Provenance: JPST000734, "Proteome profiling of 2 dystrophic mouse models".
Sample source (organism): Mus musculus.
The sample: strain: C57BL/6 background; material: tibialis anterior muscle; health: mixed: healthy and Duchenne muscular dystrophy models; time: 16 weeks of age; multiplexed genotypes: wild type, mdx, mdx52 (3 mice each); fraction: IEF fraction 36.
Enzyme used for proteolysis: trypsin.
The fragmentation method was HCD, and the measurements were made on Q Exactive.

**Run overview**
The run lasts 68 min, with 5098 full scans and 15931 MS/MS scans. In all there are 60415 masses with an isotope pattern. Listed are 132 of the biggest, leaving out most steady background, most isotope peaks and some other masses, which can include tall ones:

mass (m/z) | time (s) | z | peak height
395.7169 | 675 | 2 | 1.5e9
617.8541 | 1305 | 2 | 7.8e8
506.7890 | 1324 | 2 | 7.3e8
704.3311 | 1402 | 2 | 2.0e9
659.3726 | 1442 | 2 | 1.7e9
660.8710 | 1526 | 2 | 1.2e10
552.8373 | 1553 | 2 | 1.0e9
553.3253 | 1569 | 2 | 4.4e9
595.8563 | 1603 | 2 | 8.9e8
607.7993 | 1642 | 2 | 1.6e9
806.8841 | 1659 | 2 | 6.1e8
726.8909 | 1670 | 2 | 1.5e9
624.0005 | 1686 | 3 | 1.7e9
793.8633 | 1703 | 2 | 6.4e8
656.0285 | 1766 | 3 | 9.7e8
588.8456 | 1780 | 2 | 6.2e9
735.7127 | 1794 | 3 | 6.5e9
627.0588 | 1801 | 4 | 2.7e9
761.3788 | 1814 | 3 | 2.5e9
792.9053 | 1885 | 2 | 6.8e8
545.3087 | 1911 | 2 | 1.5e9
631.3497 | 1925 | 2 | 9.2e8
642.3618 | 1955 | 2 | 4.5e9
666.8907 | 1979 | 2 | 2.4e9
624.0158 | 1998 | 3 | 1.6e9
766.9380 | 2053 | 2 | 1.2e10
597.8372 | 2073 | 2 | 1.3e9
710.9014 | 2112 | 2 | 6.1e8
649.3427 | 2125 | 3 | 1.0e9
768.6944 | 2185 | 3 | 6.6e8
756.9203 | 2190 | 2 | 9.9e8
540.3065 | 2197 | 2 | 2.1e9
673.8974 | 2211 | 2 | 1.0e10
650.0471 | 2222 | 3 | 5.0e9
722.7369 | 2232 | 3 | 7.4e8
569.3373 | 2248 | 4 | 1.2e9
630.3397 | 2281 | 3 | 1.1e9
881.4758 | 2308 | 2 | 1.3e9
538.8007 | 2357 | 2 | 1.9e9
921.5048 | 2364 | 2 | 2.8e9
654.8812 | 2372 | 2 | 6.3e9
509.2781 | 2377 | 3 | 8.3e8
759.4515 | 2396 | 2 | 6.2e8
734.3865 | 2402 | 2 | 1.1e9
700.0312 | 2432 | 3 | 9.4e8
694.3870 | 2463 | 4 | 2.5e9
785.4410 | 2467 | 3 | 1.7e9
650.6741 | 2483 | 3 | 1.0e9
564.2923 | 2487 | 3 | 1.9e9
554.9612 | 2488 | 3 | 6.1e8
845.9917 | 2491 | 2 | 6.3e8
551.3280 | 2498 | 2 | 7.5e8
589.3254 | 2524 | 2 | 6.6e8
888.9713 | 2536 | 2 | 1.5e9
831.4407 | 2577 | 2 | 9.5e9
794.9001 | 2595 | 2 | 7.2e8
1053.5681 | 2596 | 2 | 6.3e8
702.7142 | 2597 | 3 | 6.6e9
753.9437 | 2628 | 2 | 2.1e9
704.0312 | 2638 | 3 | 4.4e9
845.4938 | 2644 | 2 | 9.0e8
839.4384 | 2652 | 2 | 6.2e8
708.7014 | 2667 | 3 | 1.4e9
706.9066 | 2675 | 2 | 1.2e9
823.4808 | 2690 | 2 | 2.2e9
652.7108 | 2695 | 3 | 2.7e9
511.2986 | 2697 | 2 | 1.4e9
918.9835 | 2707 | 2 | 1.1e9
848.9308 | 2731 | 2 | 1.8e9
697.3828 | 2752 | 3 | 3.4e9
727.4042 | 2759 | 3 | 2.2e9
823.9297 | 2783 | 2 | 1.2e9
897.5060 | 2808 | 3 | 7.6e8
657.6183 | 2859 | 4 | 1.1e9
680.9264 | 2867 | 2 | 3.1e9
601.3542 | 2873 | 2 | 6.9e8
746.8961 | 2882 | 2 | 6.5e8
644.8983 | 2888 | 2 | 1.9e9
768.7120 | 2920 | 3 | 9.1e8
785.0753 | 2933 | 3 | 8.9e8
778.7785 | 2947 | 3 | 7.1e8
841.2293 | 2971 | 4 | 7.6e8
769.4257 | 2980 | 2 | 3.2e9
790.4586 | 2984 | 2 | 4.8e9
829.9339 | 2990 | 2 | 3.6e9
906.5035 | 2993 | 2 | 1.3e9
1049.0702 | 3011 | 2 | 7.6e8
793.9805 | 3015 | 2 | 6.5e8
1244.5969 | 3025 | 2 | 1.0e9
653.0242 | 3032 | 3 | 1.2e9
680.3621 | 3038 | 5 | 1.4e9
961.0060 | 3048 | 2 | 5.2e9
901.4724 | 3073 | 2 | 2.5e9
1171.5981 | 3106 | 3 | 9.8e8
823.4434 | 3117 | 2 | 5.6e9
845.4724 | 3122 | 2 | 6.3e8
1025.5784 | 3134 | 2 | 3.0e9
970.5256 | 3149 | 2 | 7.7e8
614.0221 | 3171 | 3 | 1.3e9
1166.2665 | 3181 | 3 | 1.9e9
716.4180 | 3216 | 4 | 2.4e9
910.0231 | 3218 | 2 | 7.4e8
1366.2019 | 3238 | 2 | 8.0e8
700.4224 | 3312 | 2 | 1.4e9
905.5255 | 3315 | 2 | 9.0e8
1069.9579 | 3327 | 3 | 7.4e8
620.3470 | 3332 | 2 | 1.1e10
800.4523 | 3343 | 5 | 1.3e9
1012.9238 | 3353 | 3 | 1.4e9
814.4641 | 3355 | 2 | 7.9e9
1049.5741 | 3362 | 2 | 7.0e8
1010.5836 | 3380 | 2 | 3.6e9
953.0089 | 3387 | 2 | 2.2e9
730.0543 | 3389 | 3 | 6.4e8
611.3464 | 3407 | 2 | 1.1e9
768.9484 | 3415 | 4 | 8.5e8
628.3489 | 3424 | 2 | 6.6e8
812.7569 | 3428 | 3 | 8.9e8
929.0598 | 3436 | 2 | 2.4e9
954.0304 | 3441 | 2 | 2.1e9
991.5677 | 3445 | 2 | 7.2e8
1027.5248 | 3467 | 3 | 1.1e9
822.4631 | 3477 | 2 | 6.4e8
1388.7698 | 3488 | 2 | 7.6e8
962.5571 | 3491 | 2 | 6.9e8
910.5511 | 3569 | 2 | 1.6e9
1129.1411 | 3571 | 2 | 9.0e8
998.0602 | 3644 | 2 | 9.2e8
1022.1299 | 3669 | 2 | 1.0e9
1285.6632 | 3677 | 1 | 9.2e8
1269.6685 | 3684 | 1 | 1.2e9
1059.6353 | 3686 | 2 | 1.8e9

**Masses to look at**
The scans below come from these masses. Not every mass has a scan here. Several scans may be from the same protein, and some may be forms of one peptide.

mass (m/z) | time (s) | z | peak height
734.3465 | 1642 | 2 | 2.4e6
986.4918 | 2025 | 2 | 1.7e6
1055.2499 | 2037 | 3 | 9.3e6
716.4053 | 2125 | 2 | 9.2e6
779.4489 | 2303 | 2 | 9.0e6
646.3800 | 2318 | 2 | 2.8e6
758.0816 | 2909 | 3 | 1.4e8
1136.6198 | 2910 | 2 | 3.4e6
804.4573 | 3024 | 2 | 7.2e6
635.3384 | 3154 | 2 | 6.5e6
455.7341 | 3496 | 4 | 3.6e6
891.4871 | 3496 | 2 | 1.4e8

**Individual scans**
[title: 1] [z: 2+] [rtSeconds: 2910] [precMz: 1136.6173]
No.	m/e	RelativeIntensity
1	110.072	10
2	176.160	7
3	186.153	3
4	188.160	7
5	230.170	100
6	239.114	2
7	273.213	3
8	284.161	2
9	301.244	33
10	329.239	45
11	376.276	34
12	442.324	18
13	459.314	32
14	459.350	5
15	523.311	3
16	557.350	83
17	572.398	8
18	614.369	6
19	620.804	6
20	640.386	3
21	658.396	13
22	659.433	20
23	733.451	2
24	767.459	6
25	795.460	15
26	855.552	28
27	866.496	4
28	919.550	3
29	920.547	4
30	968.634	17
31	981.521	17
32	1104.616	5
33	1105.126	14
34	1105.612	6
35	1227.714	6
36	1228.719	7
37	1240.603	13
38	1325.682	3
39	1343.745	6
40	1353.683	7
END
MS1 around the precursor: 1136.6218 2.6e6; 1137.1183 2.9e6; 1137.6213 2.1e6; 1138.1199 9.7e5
Top candidate: [+229.1629]-VLDTHADSGDLPVSLM[+15.9949]K[+229.1629]
Confidence: very high, 99%
Protein: Microtubule-associated protein (Map4, A0A0G2JFH2)
Fragment matches:
* 376.276 = y1
* 523.311 = y2
* 919.550 = y6
* 329.239 = b1
* 442.324 = b2
* 557.350 = b3
* 658.396 = b4
* 795.460 = b5
* 866.496 = b6
* 981.521 = b7
* 1240.603 = b10
* 620.804 = b10²⁺
* 1353.683 = b11
* 459.314 = y2-CH4SO
* 572.398 = y3-CH4SO
* 659.433 = y4-CH4SO
* 855.552 = y6-CH4SO
* 968.634 = y7-CH4SO
* 1227.714 = y10-CH4SO
* 640.386 = b4-H2O
* 301.244 = a1
* 767.459 = a5
* 1325.682 = a11
* 1104.616 = precursor-CH4SO²⁺
* 239.114 = int. TH
* 284.161 = int. PVS
* 110.072 = H immonium
* 230.170 = whole tag
* 1228.719 = y10-CH4SO 13C

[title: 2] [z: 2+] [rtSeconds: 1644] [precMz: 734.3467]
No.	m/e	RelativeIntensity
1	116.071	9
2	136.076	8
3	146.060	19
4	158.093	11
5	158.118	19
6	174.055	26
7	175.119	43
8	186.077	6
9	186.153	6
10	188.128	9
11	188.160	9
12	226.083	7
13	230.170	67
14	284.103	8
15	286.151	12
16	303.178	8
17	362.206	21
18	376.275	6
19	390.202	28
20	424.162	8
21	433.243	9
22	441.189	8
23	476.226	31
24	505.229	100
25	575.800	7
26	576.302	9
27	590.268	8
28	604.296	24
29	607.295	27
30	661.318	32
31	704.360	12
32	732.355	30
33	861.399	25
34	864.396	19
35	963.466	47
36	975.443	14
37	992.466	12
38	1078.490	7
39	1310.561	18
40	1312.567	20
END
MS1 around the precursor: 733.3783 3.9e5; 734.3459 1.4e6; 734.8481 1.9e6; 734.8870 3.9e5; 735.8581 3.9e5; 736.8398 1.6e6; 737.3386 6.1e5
Top candidate: [+229.1629]-C[+57.0215]DVGAENW[+3.9949]QR
Confidence: high, 90%
Protein: Myomesin-1 (Myom1, Q62234)
Fragment matches:
* 175.119 = y1
* 303.178 = y2
* 607.295 = y4
* 864.396 = y7
* 963.466 = y8
* 1078.490 = y9
* 390.202 = b1
* 505.229 = b2
* 604.296 = b3
* 661.318 = b4
* 732.355 = b5
* 861.399 = b6
* 975.443 = b7
* 158.093 = y1-NH3
* 286.151 = y2-NH3
* 476.226 = y3-NH3
* 590.268 = y4-NH3
* 362.206 = a1
* 576.302 = a3
* 704.360 = a5
* 230.170 = whole tag

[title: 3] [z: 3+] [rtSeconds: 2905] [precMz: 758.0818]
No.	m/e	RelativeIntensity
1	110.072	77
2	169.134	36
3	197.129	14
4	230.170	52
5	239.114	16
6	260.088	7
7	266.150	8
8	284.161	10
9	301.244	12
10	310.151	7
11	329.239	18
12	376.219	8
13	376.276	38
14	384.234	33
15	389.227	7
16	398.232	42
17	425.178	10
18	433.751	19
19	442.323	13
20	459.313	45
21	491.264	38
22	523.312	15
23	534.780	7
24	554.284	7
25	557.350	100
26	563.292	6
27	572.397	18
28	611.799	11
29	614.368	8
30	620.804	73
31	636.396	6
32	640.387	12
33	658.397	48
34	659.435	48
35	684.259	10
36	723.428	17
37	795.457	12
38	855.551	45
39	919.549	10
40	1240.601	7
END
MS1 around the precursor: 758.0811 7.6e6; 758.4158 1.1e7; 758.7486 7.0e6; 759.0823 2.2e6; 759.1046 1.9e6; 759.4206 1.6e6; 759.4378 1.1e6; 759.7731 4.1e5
Same neutral mass as scan 1, in a different charge state and at about the same time. The peaks in common include scan 1's b3, b4, b5, b10, b10²⁺, y1, y2 and y6.
Top candidate: [+229.1629]-VLDTHADSGDLPVSLM[+15.9949]K[+229.1629]
Confidence: very high, 99%
Protein: Microtubule-associated protein (Map4, A0A0G2JFH2)
Fragment matches:
* 376.276 = y1
* 523.312 = y2
* 636.396 = y3
* 723.428 = y4
* 919.549 = y6
* 329.239 = b1
* 442.323 = b2
* 557.350 = b3
* 658.397 = b4
* 795.457 = b5
* 398.232 = b5²⁺
* 433.751 = b6²⁺
* 491.264 = b7²⁺
* 534.780 = b8²⁺
* 563.292 = b9²⁺
* 1240.601 = b10
* 620.804 = b10²⁺
* 459.313 = y2-CH4SO
* 572.397 = y3-CH4SO
* 855.551 = y6-CH4SO
* 640.387 = b4-H2O
* 389.227 = b5-H2O²⁺
* 554.284 = b9-H2O²⁺
* 611.799 = b10-H2O²⁺
* 301.244 = a1
* 169.134 = int. PV-CO
* 197.129 = int. PV
* 239.114 = int. TH
* 260.088 = int. DSG
* 266.150 = int. PVS-H2O
* 284.161 = int. PVS
* 310.151 = int. THA
* 425.178 = int. DTHA
* 110.072 = H immonium
* 230.170 = whole tag

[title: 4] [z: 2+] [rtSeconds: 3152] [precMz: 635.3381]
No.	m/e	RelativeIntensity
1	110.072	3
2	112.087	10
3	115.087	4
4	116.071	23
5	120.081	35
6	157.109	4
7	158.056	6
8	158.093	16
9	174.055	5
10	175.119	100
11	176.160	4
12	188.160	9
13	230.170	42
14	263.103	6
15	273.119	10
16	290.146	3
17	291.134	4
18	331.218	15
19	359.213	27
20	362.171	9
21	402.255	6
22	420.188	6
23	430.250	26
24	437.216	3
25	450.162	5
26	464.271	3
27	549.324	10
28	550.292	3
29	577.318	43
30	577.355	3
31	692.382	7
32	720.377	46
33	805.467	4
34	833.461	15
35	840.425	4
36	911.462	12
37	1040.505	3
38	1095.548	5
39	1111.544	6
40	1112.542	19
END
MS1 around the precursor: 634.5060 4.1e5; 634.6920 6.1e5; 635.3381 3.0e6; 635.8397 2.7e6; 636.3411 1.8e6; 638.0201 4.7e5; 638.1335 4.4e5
Top candidate: [+229.1629]-EAFE[+14.0157]LFDR
Confidence: high, 90%
Protein: Myosin light chain 6B (Myl6b, Q8CI43)
Fragment matches:
* 175.119 = y1
* 290.146 = y2
* 437.216 = y3
* 840.425 = y6
* 911.462 = y7
* 359.213 = b1
* 430.250 = b2
* 577.318 = b3
* 720.377 = b4
* 833.461 = b5
* 1095.548 = b7
* 157.109 = y1-H2O
* 158.093 = y1-NH3
* 273.119 = y2-NH3
* 420.188 = y3-NH3
* 331.218 = a1
* 402.255 = a2
* 549.324 = a3
* 692.382 = a4
* 805.467 = a5
* 263.103 = int. FD
* 291.134 = int. FE[+14.0157]
* 362.171 = int. AFE[+14.0157]
* 112.087 = R-NH3 immonium
* 120.081 = F immonium
* 230.170 = whole tag

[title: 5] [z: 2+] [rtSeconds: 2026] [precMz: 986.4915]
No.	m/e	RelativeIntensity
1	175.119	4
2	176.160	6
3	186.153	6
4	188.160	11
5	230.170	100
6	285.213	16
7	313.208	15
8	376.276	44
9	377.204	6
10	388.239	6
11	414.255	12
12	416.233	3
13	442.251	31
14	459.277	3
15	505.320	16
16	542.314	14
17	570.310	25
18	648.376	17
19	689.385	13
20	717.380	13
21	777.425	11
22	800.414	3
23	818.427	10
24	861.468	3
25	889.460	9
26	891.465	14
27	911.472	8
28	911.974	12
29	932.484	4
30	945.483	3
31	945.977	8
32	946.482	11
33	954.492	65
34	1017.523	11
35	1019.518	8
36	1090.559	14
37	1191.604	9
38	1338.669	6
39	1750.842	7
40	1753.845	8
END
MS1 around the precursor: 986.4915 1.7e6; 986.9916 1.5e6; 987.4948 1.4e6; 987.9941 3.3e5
Top candidate: [+229.1629]-M[+15.9949]EQFTAQNEE[+14.0157]EK[+229.1629]
Confidence: high, 85%
Protein: Synaptopodin-2 (Synpo2, Q91YE8)
Fragment matches:
* 376.276 = y1
* 505.320 = y2
* 648.376 = y3
* 777.425 = y4
* 891.465 = y5
* 1019.518 = y6
* 1090.559 = y7
* 1191.604 = y8
* 1338.669 = y9
* 377.204 = b1
* 442.251 = b2-CH4SO
* 570.310 = b3-CH4SO
* 717.380 = b4-CH4SO
* 818.427 = b5-CH4SO
* 889.460 = b6-CH4SO
* 1017.523 = b7-CH4SO
* 954.492 = precursor-CH4SO²⁺
* 230.170 = whole tag

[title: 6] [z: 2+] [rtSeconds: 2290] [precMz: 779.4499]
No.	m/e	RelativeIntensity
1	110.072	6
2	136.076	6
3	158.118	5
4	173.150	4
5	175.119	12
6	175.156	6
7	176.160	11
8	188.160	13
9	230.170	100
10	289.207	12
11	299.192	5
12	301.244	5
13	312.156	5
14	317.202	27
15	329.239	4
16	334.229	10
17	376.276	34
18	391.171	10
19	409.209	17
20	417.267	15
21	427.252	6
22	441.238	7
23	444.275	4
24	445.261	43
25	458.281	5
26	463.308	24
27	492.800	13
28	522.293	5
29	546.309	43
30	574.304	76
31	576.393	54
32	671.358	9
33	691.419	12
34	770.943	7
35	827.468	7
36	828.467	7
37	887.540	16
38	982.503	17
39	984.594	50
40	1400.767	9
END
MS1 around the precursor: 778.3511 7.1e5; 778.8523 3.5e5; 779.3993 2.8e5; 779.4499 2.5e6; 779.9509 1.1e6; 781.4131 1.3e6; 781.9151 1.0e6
Top candidate: [+229.1629]-SQEPPVDLSK[+229.1629]
Confidence: very high, 99%
Protein: Myosin light chain 6B (Myl6b, Q8CI43)
Fragment matches:
* 376.276 = y1
* 463.308 = y2
* 576.393 = y3
* 691.419 = y4
* 887.540 = y6
* 444.275 = y6²⁺
* 984.594 = y7
* 492.800 = y7²⁺
* 317.202 = b1
* 445.261 = b2
* 574.304 = b3
* 671.358 = b4
* 982.503 = b7
* 427.252 = b2-H2O
* 289.207 = a1
* 417.267 = a2
* 546.309 = a3
* 312.156 = int. PVD
* 409.209 = int. PPVD
* 522.293 = int. PPVDL
* 230.170 = whole tag

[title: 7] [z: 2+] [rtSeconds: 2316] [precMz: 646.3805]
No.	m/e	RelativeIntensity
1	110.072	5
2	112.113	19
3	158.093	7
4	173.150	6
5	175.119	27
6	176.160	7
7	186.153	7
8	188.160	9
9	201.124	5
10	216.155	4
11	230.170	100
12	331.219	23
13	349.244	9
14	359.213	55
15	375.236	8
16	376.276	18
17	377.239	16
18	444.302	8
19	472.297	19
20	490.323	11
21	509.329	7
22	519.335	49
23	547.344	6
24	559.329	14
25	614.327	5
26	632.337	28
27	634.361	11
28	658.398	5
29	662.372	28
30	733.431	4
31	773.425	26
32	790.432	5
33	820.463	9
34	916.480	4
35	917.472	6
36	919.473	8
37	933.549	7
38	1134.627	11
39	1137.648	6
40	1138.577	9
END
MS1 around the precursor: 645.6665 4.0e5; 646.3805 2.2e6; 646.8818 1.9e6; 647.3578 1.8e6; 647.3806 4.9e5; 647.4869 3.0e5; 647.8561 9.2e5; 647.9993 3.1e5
Top candidate: [+229.1629]-EISVDE[+14.0157]K[+229.1629]
Confidence: high, 90%
Protein: Myomesin-1 (Myom1, Q62234)
Fragment matches:
* 376.276 = y1
* 519.335 = y2
* 634.361 = y3
* 733.431 = y4
* 820.463 = y5
* 933.549 = y6
* 359.213 = b1
* 472.297 = b2
* 559.329 = b3
* 658.398 = b4
* 773.425 = b5
* 916.480 = b6
* 331.219 = a1
* 444.302 = a2
* 201.124 = int. IS
* 230.170 = whole tag

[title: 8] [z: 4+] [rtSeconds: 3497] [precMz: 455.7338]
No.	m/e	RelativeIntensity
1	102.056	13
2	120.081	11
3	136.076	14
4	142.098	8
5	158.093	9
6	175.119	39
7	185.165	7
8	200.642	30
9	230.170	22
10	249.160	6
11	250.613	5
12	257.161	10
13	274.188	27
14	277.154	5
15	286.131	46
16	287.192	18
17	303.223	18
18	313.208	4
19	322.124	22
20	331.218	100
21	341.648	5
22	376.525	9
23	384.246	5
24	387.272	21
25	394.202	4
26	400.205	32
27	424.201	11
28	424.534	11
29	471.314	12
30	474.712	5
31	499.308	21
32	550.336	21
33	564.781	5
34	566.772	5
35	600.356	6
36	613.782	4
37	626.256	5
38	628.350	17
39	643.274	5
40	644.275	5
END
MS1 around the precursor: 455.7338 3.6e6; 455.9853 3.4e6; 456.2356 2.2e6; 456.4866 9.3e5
Top candidate: [+229.1629]-TPAEALASFDYIVR and a calcium ion in place of two protons (+37.947 Da), position not fixed by the fragments
Confidence: high, 90%
Protein: Prostaglandin E synthase 2 (Ptges2, Q8BWM0)
Fragment matches:
* 175.119 = y1
* 274.188 = y2
* 387.272 = y3
* 550.336 = y4
* 331.218 = b1
* 499.308 = b3
* 628.350 = b4
* 158.093 = y1-NH3
* 257.161 = y2-NH3
* 303.223 = a1
* 471.314 = a3
* 600.356 = a4
* 249.160 = int. YI-CO
* 277.154 = int. YI
* 102.056 = E immonium
* 120.081 = F immonium
* 136.076 = Y immonium
* 230.170 = whole tag

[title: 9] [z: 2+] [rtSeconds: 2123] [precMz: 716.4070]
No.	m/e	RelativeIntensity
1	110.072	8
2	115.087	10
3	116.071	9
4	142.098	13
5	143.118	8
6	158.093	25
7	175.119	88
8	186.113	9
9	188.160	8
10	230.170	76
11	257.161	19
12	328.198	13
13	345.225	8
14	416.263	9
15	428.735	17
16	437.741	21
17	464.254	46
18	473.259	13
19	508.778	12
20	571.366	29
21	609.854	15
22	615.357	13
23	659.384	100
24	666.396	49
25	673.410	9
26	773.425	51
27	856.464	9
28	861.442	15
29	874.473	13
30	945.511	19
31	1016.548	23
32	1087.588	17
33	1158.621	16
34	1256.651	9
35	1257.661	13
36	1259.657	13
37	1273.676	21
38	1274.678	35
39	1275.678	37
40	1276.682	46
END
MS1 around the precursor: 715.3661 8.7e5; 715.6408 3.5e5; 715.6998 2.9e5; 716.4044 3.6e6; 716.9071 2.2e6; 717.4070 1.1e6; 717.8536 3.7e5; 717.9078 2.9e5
Top candidate: [+229.1629]-LK[+100.0160]SDTAAAAVR
Confidence: high, 90%
Protein: Ubiquitin-like modifier-activating enzyme 1 (Uba1, Q02053)
Fragment matches:
* 175.119 = y1
* 345.225 = y3
* 416.263 = y4
* 659.384 = y7
* 861.442 = y9
* 571.366 = b2
* 773.425 = b4
* 874.473 = b5
* 437.741 = b5²⁺
* 945.511 = b6
* 473.259 = b6²⁺
* 1016.548 = b7
* 508.778 = b7²⁺
* 1087.588 = b8
* 1158.621 = b9
* 158.093 = y1-NH3
* 257.161 = y2-NH3
* 328.198 = y3-NH3
* 856.464 = b5-H2O
* 428.735 = b5-H2O²⁺
* 464.254 = b6-H2O²⁺
* 230.170 = whole tag

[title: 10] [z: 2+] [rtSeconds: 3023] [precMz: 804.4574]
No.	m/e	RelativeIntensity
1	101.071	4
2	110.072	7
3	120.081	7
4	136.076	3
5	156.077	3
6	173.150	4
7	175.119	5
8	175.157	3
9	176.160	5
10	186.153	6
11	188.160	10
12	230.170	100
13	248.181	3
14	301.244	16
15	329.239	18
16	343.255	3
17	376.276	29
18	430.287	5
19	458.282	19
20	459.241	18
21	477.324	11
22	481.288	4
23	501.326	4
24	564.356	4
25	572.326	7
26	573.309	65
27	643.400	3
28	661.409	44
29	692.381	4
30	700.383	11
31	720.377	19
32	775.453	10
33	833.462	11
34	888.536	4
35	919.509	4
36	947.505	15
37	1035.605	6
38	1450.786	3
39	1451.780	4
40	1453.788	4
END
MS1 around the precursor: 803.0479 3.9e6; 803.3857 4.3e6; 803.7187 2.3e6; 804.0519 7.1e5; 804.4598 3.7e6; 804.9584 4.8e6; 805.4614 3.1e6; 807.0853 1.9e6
Top candidate: [+229.1629]-VEDFLNPSTK[+229.1629]
Confidence: very high, 99%
Protein: EEF1A lysine methyltransferase 2 (Eef1akmt2, Q9D853)
Fragment matches:
* 376.276 = y1
* 477.324 = y2
* 564.356 = y3
* 661.409 = y4
* 775.453 = y5
* 888.536 = y6
* 1035.605 = y7
* 329.239 = b1
* 458.282 = b2
* 573.309 = b3
* 720.377 = b4
* 833.462 = b5
* 947.505 = b6
* 643.400 = y4-H2O
* 301.244 = a1
* 430.287 = a2
* 692.381 = a4
* 919.509 = a6
* 120.081 = F immonium
* 230.170 = whole tag

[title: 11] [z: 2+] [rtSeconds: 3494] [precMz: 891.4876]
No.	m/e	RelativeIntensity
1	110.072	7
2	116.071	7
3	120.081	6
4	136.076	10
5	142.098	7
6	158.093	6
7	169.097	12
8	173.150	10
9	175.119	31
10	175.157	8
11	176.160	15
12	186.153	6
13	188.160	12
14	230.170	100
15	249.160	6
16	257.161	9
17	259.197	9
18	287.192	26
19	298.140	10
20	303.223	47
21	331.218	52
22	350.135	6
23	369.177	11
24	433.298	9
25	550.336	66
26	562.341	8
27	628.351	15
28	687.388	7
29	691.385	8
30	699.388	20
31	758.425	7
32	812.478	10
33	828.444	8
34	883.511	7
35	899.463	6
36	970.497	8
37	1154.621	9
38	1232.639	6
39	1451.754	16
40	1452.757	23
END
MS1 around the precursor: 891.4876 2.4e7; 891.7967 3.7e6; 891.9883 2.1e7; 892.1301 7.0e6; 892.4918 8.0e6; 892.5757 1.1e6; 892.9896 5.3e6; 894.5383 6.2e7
Compared with scan 8, the neutral mass is about 37.95 Da lighter. Shared peaks include scan 8's b1, b4, y1 and y4.
Top candidate: [+229.1629]-TPAEALASFDYIVR
Confidence: very high, 99%
Protein: Prostaglandin E synthase 2 (Ptges2, Q8BWM0)
Fragment matches:
* 175.119 = y1
* 550.336 = y4
* 899.463 = y7
* 970.497 = y8
* 1154.621 = y10
* 1451.754 = y13
* 331.218 = b1
* 628.351 = b4
* 699.388 = b5
* 812.478 = b6
* 883.511 = b7
* 1232.639 = b10
* 158.093 = y1-NH3
* 257.161 = y2-NH3
* 303.223 = a1
* 169.097 = int. PA
* 298.140 = int. PAE
* 350.135 = int. SFD
* 369.177 = int. PAEA
* 120.081 = F immonium
* 136.076 = Y immonium
* 230.170 = whole tag
* 1452.757 = y13 13C

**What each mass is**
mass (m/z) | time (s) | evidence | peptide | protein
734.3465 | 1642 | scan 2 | [+229.1629]-C[+57.0215]DVGAENW[+3.9949]QR | Myom1
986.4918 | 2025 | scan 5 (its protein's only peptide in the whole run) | [+229.1629]-M[+15.9949]EQFTAQNEE[+14.0157]EK[+229.1629] | Synpo2 (rests on one peptide)
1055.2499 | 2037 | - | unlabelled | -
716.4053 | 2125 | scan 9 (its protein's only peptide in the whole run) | [+229.1629]-LK[+100.0160]SDTAAAAVR | Uba1 (rests on one peptide)
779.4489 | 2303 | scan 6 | [+229.1629]-SQEPPVDLSK[+229.1629] | Myl6b
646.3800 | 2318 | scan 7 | [+229.1629]-EISVDE[+14.0157]K[+229.1629] | Myom1
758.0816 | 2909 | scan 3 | [+229.1629]-VLDTHADSGDLPVSLM[+15.9949]K[+229.1629] | Map4
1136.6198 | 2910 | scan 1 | [+229.1629]-VLDTHADSGDLPVSLM[+15.9949]K[+229.1629] | Map4
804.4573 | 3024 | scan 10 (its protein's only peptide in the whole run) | [+229.1629]-VEDFLNPSTK[+229.1629] | Eef1akmt2 (rests on one peptide)
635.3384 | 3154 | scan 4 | [+229.1629]-EAFE[+14.0157]LFDR | Myl6b
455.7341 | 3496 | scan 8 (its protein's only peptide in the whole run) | [+229.1629]-TPAEALASFDYIVR plus a calcium ion in place of two protons (+37.947 Da), site not determined | Ptges2 (rests on one peptide)
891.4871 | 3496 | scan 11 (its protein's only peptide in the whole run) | [+229.1629]-TPAEALASFDYIVR | Ptges2 (rests on one peptide)

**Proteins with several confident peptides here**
- Scans 2 and 7: 2 peptides of Myomesin-1 (Myom1, Q62234). These scans cover residues 656-665 and 1379-1385 of its 1667 residues.
- Scans 4 and 6: 2 peptides of Myosin light chain 6B (Myl6b, Q8CI43). These scans cover residues 46-55 and 70-77 of its 207 residues.